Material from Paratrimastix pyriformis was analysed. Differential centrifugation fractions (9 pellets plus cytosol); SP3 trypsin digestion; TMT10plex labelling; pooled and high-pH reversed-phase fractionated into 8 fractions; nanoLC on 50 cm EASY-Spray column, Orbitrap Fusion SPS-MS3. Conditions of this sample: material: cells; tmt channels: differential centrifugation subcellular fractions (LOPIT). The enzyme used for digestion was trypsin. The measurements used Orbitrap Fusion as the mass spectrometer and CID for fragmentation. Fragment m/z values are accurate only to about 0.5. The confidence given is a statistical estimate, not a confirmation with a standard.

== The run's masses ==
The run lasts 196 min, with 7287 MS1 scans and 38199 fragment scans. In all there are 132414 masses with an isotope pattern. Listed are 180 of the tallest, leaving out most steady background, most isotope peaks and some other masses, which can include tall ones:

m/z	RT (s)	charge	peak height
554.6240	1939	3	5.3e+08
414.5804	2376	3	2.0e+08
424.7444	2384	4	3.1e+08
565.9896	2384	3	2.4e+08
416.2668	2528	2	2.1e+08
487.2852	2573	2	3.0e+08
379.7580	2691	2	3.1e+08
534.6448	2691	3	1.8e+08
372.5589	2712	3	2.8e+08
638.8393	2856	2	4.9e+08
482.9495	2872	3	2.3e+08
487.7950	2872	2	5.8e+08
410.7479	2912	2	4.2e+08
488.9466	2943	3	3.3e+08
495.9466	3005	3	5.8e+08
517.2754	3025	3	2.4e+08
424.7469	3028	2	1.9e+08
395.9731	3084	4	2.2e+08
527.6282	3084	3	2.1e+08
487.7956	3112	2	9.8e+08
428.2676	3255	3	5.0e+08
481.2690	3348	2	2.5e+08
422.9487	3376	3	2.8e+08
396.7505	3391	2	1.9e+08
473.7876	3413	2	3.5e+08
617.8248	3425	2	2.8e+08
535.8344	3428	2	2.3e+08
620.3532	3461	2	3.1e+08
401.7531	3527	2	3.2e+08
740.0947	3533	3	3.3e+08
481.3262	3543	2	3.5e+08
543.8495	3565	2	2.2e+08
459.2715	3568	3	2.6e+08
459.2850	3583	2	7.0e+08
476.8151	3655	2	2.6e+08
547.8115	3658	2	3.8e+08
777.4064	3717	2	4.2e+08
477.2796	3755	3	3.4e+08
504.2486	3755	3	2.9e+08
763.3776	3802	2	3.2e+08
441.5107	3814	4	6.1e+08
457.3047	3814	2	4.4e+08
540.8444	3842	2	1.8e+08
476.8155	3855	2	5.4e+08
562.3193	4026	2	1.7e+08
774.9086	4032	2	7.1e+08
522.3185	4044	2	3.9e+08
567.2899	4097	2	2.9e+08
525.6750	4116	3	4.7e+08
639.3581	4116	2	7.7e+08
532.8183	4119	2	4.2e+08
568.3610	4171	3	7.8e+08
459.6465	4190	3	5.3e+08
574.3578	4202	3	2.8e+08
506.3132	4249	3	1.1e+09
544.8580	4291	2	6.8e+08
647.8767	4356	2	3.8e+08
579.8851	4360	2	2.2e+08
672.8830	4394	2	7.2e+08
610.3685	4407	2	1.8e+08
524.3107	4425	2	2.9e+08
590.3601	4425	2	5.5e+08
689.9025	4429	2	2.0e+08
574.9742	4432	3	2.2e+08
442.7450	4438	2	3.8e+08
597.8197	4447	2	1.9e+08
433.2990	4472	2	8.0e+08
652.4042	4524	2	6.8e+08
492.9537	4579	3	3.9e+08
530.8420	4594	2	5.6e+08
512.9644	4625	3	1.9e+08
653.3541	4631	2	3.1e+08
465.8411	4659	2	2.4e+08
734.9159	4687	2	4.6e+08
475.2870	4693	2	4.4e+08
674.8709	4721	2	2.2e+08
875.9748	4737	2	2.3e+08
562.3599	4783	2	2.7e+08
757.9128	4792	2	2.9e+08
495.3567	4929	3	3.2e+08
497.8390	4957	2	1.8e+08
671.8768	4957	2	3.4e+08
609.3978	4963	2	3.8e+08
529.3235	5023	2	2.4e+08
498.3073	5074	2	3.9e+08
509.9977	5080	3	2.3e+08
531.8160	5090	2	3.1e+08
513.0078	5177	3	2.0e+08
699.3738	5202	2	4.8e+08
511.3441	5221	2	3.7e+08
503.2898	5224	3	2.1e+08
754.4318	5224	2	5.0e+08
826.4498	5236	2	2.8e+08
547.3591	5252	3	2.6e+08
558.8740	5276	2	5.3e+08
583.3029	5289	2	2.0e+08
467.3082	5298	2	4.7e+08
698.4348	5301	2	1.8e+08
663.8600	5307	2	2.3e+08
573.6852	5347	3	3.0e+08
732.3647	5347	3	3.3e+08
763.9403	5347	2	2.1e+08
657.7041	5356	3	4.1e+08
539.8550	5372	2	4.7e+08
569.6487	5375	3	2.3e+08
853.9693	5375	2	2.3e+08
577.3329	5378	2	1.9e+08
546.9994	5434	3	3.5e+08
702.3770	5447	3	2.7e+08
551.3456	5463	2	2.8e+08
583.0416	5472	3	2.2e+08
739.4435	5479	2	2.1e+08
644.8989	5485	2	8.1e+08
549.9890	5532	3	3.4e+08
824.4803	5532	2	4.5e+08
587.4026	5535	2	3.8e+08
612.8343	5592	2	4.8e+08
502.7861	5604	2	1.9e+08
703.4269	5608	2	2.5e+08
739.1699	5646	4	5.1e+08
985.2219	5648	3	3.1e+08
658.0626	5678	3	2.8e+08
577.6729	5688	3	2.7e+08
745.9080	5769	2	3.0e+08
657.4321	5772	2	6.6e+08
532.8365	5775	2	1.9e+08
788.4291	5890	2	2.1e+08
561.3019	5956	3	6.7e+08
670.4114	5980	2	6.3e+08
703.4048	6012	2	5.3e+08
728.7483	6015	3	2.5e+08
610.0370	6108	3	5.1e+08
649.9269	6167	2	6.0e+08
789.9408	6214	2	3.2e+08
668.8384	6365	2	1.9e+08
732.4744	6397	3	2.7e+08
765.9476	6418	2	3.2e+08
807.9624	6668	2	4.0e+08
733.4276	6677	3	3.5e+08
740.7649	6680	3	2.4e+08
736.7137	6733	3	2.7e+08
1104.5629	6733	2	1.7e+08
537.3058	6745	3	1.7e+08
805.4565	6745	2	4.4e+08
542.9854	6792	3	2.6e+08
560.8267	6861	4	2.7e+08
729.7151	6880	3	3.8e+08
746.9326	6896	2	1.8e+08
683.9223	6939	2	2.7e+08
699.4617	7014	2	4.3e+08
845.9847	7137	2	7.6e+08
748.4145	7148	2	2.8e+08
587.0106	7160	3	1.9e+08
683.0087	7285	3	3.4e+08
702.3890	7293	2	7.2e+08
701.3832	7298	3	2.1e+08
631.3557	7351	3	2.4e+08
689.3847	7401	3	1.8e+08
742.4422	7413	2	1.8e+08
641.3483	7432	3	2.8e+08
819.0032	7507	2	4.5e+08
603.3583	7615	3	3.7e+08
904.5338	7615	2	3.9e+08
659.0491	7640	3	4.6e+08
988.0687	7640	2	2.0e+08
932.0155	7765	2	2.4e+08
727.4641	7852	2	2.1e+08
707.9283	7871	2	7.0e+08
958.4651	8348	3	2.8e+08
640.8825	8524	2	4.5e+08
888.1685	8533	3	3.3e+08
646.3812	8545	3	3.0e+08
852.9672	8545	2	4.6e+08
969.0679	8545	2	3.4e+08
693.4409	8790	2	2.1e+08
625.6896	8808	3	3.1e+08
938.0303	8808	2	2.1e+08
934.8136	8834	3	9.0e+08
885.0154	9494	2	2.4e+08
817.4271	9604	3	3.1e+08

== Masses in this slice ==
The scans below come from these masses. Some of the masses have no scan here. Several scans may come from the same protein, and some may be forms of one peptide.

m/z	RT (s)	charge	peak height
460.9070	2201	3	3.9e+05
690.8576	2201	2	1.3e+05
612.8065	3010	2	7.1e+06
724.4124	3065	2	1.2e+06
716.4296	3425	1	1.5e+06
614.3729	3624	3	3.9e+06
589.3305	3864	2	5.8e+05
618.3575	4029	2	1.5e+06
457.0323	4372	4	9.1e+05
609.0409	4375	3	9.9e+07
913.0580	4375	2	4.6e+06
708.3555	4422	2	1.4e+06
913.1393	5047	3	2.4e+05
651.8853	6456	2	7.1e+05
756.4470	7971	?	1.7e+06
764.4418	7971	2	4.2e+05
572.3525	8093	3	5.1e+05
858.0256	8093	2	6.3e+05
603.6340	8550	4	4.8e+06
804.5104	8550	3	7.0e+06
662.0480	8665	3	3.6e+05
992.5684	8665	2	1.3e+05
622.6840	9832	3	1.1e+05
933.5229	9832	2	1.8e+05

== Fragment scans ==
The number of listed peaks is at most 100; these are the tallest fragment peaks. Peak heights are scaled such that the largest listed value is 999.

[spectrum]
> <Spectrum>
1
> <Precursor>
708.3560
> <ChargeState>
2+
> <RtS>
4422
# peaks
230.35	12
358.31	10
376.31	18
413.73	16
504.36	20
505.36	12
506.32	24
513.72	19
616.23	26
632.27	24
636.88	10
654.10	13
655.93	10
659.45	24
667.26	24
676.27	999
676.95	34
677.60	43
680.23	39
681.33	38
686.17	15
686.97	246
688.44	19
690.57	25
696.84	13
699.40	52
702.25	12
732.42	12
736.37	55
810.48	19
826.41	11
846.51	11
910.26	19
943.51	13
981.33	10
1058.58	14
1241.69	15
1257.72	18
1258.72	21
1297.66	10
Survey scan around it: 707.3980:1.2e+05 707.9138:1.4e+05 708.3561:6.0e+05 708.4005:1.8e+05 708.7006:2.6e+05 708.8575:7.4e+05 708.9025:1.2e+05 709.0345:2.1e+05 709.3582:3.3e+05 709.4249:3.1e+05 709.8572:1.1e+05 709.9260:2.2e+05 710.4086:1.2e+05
Fragment ions:
506.32	y4
680.23	b4
699.40	prec-H2O(2+)
736.37	y6
Peptide: (+229.16)-STM(+15.99)DTEAFLR
Estimated confidence: strong
Other contenders: -
From: Protein kinase domain-containing protein (PAPYR_12058, A0ABQ8U2J3)

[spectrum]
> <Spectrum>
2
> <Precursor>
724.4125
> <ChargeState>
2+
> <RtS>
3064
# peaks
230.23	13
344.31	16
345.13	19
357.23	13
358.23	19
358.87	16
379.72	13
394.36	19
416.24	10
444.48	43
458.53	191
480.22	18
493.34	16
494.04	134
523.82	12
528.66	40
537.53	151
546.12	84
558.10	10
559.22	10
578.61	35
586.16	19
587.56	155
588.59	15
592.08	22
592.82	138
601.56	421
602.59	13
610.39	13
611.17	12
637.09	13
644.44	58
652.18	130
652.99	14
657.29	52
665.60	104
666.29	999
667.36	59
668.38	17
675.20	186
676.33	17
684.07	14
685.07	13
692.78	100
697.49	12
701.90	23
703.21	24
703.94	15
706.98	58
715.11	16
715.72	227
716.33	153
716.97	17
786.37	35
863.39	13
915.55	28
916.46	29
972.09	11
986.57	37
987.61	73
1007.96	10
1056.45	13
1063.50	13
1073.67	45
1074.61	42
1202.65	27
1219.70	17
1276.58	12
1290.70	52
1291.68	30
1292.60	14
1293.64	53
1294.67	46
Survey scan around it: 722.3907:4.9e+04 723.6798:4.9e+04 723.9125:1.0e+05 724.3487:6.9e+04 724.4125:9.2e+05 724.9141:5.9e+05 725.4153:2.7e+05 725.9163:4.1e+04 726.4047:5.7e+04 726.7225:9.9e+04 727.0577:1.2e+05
Fragment ions:
458.53	b5(2+)
494.04	b6(2+)
537.53	b7(2+)
587.56	b1
588.59	b1 isotope
601.56	b8(2+)
666.29	b9(2+)
915.55	b5
986.57	b6
1073.67	b7
Peptide: (+229.16)-K(+229.16)GAAEASQEV
Estimated confidence: very strong
Other contenders: -
From: a variant or close relative of Histone H2A (PAPYR_10303, A0ABQ8U8Z0)

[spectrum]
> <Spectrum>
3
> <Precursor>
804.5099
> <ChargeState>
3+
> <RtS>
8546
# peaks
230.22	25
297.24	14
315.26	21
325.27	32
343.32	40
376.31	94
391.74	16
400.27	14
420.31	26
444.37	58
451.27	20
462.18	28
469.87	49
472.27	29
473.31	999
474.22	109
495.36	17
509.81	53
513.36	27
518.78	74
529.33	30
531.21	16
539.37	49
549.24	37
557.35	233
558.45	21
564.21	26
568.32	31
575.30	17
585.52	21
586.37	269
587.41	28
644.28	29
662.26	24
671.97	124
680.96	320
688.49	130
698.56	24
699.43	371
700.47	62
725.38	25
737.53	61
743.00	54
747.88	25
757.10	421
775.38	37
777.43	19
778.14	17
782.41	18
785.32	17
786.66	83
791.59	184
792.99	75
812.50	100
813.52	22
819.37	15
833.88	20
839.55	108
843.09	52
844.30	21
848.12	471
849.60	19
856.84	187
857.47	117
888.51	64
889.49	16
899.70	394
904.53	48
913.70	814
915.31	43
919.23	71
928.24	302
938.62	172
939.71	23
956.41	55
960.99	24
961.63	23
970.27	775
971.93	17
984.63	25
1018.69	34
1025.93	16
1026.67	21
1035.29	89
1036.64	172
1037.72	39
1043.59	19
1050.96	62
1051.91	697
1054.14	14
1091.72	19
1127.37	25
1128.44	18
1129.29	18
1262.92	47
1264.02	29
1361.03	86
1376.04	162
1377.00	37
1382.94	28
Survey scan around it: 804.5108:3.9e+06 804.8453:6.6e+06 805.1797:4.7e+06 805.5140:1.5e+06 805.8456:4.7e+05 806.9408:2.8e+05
Fragment ions:
315.26	a1
343.32	b1
376.31	y1
444.37	b2
473.31	y2
474.22	y2 isotope
529.33	a3
539.37	b3-H2O
557.35	b3
558.45	b3 isotope
586.37	y3
587.41	y3 isotope
671.97	y10-H2O(2+)
680.96	y10(2+)
688.49	b12(2+)
699.43	y4
700.47	y4 isotope
725.38	b5
737.53	y11(2+)
757.10	b13(2+)
791.59	b14-H2O(2+)
812.50	y5
813.52	y5 isotope
839.55	b7
848.12	b15-H2O(2+)
856.84	b15(2+)
899.70	y6
913.70	b16(2+)
928.24	y16(2+)
938.62	b8
939.71	b8 isotope
970.27	b17(2+)
984.63	y17(2+)
1035.29	y18(2+)
1036.64	y7
1037.72	y7 isotope
1262.92	b11
1264.02	b11 isotope
1361.03	y10
1376.04	b12
1377.00	b12 isotope
Peptide: (+229.16)-ITIPAGGVLPNIHSILLPK(+229.16)
Estimated confidence: very strong
Other contenders: -
From: Histone H2A (PAPYR_10303, A0ABQ8U8Z0)

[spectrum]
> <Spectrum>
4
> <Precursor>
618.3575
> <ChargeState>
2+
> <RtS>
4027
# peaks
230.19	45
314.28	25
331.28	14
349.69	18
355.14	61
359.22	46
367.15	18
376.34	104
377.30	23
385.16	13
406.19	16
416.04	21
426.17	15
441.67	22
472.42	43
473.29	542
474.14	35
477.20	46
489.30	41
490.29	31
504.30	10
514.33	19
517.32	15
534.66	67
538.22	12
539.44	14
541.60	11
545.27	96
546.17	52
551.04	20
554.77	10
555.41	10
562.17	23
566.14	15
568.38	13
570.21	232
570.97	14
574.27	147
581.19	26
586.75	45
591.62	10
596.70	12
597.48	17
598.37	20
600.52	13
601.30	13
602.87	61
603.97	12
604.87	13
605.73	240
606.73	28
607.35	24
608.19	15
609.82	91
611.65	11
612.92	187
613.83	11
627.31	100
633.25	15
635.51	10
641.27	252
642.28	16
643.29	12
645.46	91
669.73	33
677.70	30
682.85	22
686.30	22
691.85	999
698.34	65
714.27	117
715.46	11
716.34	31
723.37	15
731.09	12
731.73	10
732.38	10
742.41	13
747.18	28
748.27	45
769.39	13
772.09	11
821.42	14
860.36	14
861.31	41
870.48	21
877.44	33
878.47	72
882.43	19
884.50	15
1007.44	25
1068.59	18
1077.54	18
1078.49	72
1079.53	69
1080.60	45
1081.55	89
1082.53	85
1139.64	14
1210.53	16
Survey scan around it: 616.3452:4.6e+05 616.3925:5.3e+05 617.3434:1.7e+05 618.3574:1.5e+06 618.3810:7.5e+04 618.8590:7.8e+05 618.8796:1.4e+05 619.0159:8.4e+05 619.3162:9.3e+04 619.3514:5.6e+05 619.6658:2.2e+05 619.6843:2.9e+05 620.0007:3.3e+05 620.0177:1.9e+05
Fragment ions:
376.34	y1
377.30	y1 isotope
472.42	y2-NH3
489.30	y2
545.27	b3
598.37	b4-H2O
691.85	y4
877.44	y6
Peptide: (+229.16)-EGEAMLK(+229.16)
Estimated confidence: moderate
Other contenders: -
From: Histone H2A (PAPYR_10303, A0ABQ8U8Z0), if the peptide is right

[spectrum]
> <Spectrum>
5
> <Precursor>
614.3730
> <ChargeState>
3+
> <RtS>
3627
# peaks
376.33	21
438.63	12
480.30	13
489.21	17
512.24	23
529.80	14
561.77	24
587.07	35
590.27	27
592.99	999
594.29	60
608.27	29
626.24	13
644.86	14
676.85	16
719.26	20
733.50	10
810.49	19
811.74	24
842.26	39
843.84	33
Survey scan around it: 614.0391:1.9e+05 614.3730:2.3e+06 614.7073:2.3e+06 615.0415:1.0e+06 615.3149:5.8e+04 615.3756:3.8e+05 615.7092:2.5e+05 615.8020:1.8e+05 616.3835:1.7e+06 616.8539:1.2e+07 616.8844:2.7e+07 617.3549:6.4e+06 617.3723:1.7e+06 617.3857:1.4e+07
Fragment ions:
376.33	y1
512.24	b5(2+)
561.77	b6(2+)
590.27	y3
608.27	prec-H2O(3+)
Peptide: (+229.16)-K(+229.16)TSTM(+15.99)VETLK(+229.16)
Estimated confidence: strong
Other contenders: -
From: Histone H2A (PAPYR_10303, A0ABQ8U8Z0)

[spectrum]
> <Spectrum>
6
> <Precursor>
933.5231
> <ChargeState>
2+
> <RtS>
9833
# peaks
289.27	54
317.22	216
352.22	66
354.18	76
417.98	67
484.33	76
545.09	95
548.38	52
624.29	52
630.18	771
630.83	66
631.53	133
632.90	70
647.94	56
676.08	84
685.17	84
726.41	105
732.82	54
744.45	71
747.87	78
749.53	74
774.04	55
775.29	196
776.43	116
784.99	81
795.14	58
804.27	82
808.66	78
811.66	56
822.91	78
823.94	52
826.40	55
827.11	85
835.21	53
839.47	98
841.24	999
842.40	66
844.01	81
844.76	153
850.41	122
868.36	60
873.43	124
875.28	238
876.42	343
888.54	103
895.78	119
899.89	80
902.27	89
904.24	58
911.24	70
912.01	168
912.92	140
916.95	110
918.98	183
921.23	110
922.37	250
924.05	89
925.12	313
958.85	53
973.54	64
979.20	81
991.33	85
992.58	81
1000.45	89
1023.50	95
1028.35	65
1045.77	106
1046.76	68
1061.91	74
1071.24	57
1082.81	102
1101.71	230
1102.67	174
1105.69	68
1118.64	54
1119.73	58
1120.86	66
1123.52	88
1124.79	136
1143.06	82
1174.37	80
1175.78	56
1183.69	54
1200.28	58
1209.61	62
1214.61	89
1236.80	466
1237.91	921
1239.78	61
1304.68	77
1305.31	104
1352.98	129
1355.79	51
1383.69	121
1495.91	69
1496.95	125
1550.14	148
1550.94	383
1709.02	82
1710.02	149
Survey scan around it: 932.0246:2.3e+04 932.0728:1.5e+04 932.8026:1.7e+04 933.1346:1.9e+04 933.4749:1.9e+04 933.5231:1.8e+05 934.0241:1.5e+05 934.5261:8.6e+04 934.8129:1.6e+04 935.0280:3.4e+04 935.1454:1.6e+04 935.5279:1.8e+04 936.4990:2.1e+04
Fragment ions:
289.27	a1
317.22	b1
354.18	y3-NH3
484.33	y4
630.18	b4
631.53	y5
826.40	b6-H2O
844.76	b6
973.54	b7-H2O
1105.69	y9-H2O
1123.52	y9
1236.80	y10
1495.91	b11
1550.14	y13
Peptide: (+229.16)-SPTDLTFPFFLPVR
Estimated confidence: very strong
Other contenders: -
From: Uncharacterized protein (PAPYR_11691, A0ABQ8U609)

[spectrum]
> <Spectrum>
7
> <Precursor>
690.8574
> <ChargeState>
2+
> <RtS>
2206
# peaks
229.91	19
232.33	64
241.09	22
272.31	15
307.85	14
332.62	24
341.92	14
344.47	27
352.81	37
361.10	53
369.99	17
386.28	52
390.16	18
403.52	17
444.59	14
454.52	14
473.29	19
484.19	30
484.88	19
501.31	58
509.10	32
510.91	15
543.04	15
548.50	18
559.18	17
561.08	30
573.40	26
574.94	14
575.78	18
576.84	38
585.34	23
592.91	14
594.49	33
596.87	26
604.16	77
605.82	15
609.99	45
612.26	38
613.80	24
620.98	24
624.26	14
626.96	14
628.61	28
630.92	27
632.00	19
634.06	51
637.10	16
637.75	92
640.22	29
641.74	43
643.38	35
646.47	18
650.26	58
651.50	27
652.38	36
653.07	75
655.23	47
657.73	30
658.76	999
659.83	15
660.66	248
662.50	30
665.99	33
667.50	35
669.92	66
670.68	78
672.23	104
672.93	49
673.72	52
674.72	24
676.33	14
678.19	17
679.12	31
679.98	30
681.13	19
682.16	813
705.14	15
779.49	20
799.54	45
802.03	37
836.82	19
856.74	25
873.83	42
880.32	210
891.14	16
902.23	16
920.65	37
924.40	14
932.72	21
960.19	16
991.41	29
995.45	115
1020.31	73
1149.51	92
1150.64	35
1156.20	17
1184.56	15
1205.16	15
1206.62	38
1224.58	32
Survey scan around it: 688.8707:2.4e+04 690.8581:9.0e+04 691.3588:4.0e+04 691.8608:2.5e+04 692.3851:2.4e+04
Fragment ions:
232.33	y2
361.10	y3
386.28	b1
484.19	b2-NH3
501.31	b2
643.38	y6-NH3
660.66	y6
682.16	prec-H2O(2+)
880.32	y8
995.45	y9
1149.51	b8
1150.64	b8 isotope
1206.62	b9
Peptide: (+229.16)-RDYGVAEEGR
Estimated confidence: very strong
Other contenders: -
From: Calcium-binding EF-hand family protein (PAPYR_10148, A0ABQ8U8A5)

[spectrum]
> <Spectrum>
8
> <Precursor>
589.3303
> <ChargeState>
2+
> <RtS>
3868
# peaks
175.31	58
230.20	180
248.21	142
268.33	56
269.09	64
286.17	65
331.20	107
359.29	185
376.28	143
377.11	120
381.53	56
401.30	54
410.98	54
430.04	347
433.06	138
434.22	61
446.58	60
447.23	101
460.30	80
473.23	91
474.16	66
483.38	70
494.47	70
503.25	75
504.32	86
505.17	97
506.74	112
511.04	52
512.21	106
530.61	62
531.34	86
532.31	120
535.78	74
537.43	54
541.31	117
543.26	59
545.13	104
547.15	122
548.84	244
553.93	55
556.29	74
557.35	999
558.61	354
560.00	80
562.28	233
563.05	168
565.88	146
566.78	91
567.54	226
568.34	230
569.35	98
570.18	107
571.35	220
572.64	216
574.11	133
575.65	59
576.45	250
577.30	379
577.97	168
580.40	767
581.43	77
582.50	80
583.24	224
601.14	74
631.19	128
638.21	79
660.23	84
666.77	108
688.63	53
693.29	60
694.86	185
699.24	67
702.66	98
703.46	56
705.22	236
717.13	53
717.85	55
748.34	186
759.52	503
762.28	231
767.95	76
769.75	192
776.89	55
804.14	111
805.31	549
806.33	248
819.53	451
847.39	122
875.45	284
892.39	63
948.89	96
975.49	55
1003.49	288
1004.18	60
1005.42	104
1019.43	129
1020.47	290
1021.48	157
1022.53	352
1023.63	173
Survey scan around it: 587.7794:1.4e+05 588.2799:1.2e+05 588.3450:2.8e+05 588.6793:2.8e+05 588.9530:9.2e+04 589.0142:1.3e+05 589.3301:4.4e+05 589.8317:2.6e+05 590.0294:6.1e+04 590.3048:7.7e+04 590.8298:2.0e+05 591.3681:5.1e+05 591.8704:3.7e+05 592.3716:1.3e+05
Fragment ions:
286.17	y2-NH3
331.20	a1
359.29	b1
430.04	b2
473.23	y4
577.30	b3
580.40	prec-H2O(2+)
601.14	y5
705.22	b4
748.34	y6
762.28	b5
819.53	y7
875.45	b6
975.49	a7
1003.49	b7
Peptide: (+229.16)-EAFQGLQR
Estimated confidence: very strong
Other contenders: -
From: EamA family transporter (PAPYR_3150, A0ABQ8US32)

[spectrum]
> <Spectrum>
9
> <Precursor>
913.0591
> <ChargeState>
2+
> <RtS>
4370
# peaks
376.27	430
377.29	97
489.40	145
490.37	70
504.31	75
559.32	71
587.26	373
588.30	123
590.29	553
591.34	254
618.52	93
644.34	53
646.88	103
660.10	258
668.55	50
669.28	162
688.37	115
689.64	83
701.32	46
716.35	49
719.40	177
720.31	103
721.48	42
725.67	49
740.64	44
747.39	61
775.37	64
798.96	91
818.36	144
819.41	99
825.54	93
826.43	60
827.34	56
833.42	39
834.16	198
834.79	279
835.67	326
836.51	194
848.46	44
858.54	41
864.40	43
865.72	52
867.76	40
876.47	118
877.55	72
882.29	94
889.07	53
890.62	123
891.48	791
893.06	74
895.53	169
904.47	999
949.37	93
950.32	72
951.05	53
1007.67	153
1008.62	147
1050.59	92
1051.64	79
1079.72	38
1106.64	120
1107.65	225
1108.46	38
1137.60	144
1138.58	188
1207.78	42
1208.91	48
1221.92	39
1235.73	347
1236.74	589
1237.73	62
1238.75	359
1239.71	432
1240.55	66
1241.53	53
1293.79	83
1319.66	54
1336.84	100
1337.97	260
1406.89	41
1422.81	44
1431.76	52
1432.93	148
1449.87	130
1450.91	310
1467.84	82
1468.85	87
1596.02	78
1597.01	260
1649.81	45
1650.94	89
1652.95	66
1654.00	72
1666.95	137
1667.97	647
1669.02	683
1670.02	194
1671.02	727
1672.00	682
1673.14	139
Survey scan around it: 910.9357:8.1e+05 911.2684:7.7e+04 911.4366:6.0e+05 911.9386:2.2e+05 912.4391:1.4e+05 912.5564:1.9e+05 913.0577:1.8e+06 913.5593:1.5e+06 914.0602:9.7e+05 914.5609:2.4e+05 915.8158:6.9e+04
Fragment ions:
376.27	y1
377.29	y1 isotope
489.40	y2
559.32	a1
587.26	b1
588.30	b1 isotope
590.29	y3
591.34	y3 isotope
618.52	b7(2+)
688.37	b2
701.32	y4-H2O
719.40	y4
720.31	y4 isotope
747.39	a3
775.37	b3
818.36	y5
848.46	a4
858.54	b4-H2O
876.47	b4
877.55	b4 isotope
904.47	prec-H2O(2+)
949.37	y6
950.32	y6 isotope
1007.67	b5
1050.59	y7
1106.64	b6
1137.60	y8
1207.78	a7
1235.73	b7
1238.75	y9
1319.66	b8-NH3
1336.84	b8
1431.76	b9-H2O
1432.93	b9-NH3
1449.87	b9
Peptide: (+229.16)-K(+229.16)TSTMVETLK(+229.16)
Estimated confidence: very strong
Other contenders: -
From: Histone H2A (PAPYR_10303, A0ABQ8U8Z0)

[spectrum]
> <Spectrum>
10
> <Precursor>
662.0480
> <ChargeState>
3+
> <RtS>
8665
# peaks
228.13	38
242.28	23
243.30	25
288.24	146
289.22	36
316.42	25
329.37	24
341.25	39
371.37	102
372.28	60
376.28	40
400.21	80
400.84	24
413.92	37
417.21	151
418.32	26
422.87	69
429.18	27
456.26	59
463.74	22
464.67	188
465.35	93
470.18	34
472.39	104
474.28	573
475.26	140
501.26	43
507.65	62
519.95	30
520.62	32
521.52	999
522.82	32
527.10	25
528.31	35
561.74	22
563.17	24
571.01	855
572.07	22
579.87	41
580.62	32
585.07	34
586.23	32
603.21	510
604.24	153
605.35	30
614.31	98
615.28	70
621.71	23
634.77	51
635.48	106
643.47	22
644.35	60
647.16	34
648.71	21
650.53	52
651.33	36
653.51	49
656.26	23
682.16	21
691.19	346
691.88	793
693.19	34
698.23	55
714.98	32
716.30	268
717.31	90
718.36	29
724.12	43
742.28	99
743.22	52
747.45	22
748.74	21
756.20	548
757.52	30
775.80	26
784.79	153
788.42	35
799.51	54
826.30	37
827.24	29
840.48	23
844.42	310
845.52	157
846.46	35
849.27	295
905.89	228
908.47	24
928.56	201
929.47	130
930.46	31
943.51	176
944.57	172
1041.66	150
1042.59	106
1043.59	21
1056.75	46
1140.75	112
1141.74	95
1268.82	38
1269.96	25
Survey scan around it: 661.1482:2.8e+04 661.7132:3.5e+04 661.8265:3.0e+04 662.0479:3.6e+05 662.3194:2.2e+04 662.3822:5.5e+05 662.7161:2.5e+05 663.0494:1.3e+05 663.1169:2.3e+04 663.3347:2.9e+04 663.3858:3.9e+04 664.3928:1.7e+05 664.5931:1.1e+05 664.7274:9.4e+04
Fragment ions:
288.24	y2
329.37	b1
400.21	y3-NH3 or b6(2+)
417.21	y3
418.32	y3 isotope
456.26	y4-H2O
472.39	y8(2+)
474.28	y4
475.26	y4 isotope
501.26	b3
521.52	b8(2+)
571.01	b9(2+)
603.21	y5
604.24	y5 isotope
614.31	b4
691.88	b11(2+)
716.30	y6
717.31	y6 isotope
742.28	y13(2+) or b5
756.20	b12(2+)
784.79	b13(2+)
799.51	b6
844.42	y7
845.52	y7 isotope
849.27	b14(2+)
905.89	b15(2+)
928.56	b7
929.47	b7 isotope
943.51	y8
1041.66	b8
1042.59	b8 isotope
1056.75	y9
1140.75	b9
1141.74	b9 isotope
1268.82	b10
1269.96	b10 isotope
Peptide: (+229.16)-VTALQGEIVQLEGELR
Estimated confidence: very strong
Other contenders: -
From: EamA family transporter (PAPYR_3150, A0ABQ8US32)

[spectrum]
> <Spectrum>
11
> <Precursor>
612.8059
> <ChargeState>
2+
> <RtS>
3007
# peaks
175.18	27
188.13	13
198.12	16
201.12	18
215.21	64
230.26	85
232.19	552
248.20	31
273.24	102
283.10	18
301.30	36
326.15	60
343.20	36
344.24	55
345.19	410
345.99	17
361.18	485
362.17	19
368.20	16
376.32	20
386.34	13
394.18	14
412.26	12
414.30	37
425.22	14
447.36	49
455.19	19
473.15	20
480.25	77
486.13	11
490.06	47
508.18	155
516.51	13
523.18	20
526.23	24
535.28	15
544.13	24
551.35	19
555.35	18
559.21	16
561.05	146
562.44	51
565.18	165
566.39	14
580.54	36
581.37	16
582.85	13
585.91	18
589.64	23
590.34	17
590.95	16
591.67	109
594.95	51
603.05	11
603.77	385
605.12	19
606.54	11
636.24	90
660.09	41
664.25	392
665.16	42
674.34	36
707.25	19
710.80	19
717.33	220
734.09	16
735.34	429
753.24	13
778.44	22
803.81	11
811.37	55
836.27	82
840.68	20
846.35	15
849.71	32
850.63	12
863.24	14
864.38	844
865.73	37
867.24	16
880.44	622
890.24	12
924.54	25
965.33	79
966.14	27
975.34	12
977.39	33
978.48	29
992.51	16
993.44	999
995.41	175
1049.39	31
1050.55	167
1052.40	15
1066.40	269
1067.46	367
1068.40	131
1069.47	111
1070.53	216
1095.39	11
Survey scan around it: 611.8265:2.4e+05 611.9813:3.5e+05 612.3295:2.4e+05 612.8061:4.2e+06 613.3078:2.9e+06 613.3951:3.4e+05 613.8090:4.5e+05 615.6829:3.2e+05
Compared with scan 7, the neutral mass is about 156.10 Da lighter. Recurring here: that scan's y2, y3 and y8. Moved by the same mass: scan 7's b2 to 345.19 (b1 here), b8 to 993.44 (b7 here), b9 to 1050.55 (b8 here).
Fragment ions:
175.18	y1
215.21	y2-NH3
232.19	y2
343.20	y3-H2O
344.24	y3-NH3
345.19	b1
361.18	y3
362.17	y3 isotope
473.15	y4-NH3
480.25	a2
508.18	b2
544.13	y5-NH3
561.05	y5
565.18	b3
603.77	prec-H2O(2+)
636.24	a4
664.25	b4
665.16	b4 isotope
717.33	y7
735.34	b5
864.38	b6
880.44	y8
993.44	b7
1050.55	b8
Peptide: (+229.16)-DYGVAEEGR
Estimated confidence: very strong
Other contenders: -
From: Calcium-binding EF-hand family protein (PAPYR_10148, A0ABQ8U8A5)

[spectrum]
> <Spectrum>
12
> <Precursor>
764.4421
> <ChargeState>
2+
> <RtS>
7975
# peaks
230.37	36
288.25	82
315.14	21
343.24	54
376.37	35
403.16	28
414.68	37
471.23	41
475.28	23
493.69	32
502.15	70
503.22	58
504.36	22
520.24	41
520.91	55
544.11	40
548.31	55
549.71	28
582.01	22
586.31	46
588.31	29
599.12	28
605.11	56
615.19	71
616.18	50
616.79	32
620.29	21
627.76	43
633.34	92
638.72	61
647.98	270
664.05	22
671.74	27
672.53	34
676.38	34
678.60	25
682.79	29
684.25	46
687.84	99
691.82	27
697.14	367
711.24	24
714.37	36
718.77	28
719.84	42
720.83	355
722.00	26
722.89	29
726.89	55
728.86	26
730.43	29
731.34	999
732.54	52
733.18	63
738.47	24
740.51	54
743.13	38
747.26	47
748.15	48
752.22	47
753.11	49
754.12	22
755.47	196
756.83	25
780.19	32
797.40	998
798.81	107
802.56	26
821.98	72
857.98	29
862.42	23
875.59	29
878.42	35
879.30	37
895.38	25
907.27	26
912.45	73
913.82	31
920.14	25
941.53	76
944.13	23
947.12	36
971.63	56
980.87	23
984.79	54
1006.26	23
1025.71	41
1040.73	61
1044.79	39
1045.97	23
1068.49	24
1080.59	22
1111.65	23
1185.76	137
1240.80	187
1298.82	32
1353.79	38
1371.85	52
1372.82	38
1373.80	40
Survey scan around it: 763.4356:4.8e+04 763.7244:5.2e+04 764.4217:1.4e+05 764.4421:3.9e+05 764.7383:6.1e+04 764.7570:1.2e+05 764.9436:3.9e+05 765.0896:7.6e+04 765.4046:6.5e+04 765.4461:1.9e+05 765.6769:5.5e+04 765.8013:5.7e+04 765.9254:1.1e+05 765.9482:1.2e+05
Fragment ions:
288.25	y2
343.24	b1
475.28	a2
588.31	a3
731.34	b4
732.54	b4 isotope
755.47	prec-H2O(2+)
797.40	y7
912.45	y8
941.53	b6
1025.71	y9
1040.73	b7
1111.65	b8
1185.76	y10
1240.80	b9
1353.79	b10
Peptide: (+229.16)-LC(+57.02)IDPLVAELR
Estimated confidence: very strong
Other contenders: -
From: carnosine N-methyltransferase (PAPYR_9280, A0ABQ8UEG2)

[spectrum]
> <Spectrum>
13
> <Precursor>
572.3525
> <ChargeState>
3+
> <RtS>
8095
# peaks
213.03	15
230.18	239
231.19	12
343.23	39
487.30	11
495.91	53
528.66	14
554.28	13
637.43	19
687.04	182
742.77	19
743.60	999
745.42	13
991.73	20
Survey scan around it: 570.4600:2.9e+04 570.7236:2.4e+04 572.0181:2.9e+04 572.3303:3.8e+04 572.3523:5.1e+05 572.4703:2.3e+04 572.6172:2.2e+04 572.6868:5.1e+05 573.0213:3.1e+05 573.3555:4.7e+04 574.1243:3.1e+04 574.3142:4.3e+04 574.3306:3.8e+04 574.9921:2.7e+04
Fragment ions:
230.18	y2
687.04	y14(2+) or b12(2+)
743.60	b13(2+)
991.73	b7
Peptide: (+229.16)-LLAHITIPAGGVLPN
Estimated confidence: strong
Other contenders: -
From: Histone H2A (PAPYR_10303, A0ABQ8U8Z0)

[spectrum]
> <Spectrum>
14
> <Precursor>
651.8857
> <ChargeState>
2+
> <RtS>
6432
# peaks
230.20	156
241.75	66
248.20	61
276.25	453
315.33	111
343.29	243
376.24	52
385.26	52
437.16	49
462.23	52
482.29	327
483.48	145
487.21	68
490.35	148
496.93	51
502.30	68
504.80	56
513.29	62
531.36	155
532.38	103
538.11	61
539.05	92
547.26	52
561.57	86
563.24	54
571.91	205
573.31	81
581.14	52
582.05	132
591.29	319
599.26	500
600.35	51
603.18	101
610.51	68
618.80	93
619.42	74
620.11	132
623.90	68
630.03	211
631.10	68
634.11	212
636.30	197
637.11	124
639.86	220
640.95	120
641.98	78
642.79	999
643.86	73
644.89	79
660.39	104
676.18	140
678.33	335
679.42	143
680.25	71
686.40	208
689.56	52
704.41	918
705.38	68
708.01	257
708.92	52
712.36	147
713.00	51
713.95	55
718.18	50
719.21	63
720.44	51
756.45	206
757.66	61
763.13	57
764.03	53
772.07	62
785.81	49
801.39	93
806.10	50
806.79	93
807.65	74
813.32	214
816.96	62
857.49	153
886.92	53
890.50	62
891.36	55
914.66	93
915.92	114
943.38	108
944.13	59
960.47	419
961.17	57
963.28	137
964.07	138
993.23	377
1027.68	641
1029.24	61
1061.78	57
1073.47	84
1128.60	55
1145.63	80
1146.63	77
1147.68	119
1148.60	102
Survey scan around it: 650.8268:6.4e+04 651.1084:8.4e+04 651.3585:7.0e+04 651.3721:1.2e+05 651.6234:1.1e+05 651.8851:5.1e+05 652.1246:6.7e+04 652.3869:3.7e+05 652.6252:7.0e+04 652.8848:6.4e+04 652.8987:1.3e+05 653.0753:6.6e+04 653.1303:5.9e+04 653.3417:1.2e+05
Fragment ions:
276.25	y2
315.33	a1
343.29	b1
462.23	a2
490.35	b2
502.30	y4
563.24	a3
573.31	b3-H2O
591.29	b3
599.26	y5
600.35	y5 isotope
642.79	prec-H2O(2+)
686.40	b4-H2O
704.41	b4
705.38	b4 isotope
712.36	y6
801.39	b5
813.32	y7
943.38	y8-NH3
960.47	y8
1027.68	b7
1128.60	b8
Peptide: (+229.16)-LFTLPPETR
Estimated confidence: very strong
Other contenders: -
From: MBL fold metallo-hydrolase (PAPYR_2316, A0ABQ8UWY1)

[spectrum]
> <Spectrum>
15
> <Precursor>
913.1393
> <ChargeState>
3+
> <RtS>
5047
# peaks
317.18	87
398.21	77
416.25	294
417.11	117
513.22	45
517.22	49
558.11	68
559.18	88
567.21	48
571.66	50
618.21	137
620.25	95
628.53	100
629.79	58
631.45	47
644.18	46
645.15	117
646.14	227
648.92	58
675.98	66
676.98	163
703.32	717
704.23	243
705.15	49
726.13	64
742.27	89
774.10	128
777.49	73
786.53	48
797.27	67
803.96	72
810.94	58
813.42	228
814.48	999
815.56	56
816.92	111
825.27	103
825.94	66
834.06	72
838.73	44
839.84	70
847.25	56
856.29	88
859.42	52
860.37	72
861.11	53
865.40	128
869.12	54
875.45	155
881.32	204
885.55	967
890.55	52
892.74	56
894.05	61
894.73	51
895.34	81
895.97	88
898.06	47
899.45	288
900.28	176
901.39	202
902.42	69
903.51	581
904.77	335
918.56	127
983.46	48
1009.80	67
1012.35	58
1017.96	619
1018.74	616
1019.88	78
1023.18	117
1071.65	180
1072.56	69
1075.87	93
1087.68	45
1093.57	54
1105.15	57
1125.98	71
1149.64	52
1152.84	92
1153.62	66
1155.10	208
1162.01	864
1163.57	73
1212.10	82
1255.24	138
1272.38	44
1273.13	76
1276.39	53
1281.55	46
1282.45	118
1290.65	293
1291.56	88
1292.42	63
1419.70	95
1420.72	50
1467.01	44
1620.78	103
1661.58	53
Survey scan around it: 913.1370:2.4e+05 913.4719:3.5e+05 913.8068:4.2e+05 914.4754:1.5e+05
Fragment ions:
317.18	b1
398.21	y3-H2O
416.25	y3
417.11	y3 isotope
513.22	y4-H2O
517.22	b3
676.98	b12(2+)
703.32	b5
704.23	b5 isotope
742.27	y13(2+)
834.06	y15(2+)
875.45	a7
881.32	y8-H2O
885.55	b7-H2O
899.45	y8
900.28	y8 isotope
903.51	b7
1017.96	y19(2+)
1071.65	b9
1072.56	b9 isotope
1075.87	y20(2+)
1162.01	b21(2+)
1282.45	b23(2+)
Peptide: (+229.16)-SLSADAEPAPSPENSRPSALDQLR
Estimated confidence: very strong
Other contenders: -
From: Uncharacterized protein (PAPYR_10124, A0ABQ8UCD7)

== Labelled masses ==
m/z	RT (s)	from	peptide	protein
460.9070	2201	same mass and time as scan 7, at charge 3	(+229.16)-RDYGVAEEGR	Calcium-binding EF-hand family protein (A0ABQ8U8A5)
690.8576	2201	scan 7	(+229.16)-RDYGVAEEGR	Calcium-binding EF-hand family protein (A0ABQ8U8A5)
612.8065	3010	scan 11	(+229.16)-DYGVAEEGR	Calcium-binding EF-hand family protein (A0ABQ8U8A5)
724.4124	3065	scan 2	(+229.16)-K(+229.16)GAAEASQEV	a variant or close relative of Histone H2A (A0ABQ8U8Z0)
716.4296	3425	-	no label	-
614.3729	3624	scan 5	(+229.16)-K(+229.16)TSTM(+15.99)VETLK(+229.16)	Histone H2A (A0ABQ8U8Z0)
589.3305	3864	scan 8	(+229.16)-EAFQGLQR	EamA family transporter (A0ABQ8US32)
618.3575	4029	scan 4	(+229.16)-EGEAMLK(+229.16) (uncertain)	Histone H2A (A0ABQ8U8Z0), if the peptide is right
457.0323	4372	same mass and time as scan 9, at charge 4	(+229.16)-K(+229.16)TSTMVETLK(+229.16)	Histone H2A (A0ABQ8U8Z0)
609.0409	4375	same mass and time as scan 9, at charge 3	(+229.16)-K(+229.16)TSTMVETLK(+229.16)	Histone H2A (A0ABQ8U8Z0)
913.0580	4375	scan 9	(+229.16)-K(+229.16)TSTMVETLK(+229.16)	Histone H2A (A0ABQ8U8Z0)
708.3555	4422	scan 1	(+229.16)-STM(+15.99)DTEAFLR	Protein kinase domain-containing protein (A0ABQ8U2J3)
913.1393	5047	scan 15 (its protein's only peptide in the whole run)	(+229.16)-SLSADAEPAPSPENSRPSALDQLR	Uncharacterized protein (A0ABQ8UCD7) (rests on one peptide)
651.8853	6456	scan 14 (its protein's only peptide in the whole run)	(+229.16)-LFTLPPETR	MBL fold metallo-hydrolase (A0ABQ8UWY1) (rests on one peptide)
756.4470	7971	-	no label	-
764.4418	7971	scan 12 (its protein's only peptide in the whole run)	(+229.16)-LC(+57.02)IDPLVAELR	carnosine N-methyltransferase (A0ABQ8UEG2) (rests on one peptide)
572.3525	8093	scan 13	(+229.16)-LLAHITIPAGGVLPN	Histone H2A (A0ABQ8U8Z0)
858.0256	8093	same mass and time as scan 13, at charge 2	(+229.16)-LLAHITIPAGGVLPN	Histone H2A (A0ABQ8U8Z0)
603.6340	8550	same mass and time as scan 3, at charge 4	(+229.16)-ITIPAGGVLPNIHSILLPK(+229.16)	Histone H2A (A0ABQ8U8Z0)
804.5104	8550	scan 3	(+229.16)-ITIPAGGVLPNIHSILLPK(+229.16)	Histone H2A (A0ABQ8U8Z0)
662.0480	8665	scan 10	(+229.16)-VTALQGEIVQLEGELR	EamA family transporter (A0ABQ8US32)
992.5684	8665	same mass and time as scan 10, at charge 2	(+229.16)-VTALQGEIVQLEGELR	EamA family transporter (A0ABQ8US32)
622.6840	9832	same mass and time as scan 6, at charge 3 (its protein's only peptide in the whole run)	(+229.16)-SPTDLTFPFFLPVR	Uncharacterized protein (A0ABQ8U609) (rests on one peptide)
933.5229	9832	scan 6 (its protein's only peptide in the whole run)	(+229.16)-SPTDLTFPFFLPVR	Uncharacterized protein (A0ABQ8U609) (rests on one peptide)

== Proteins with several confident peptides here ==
- Scans 2, 3, 5, 9 and 13: 4 peptides of Histone H2A (PAPYR_10303, A0ABQ8U8Z0) or of its close relatives. Scan 4 may belong here too.
- Scans 7 and 11: 2 peptides of Calcium-binding EF-hand family protein (PAPYR_10148, A0ABQ8U8A5). These scans cover residues 311-320 of its 504 residues.
- Scans 8 and 10: 2 peptides of EamA family transporter (PAPYR_3150, A0ABQ8US32). These scans cover residues 786-801 and 1464-1471 of its 3245 residues.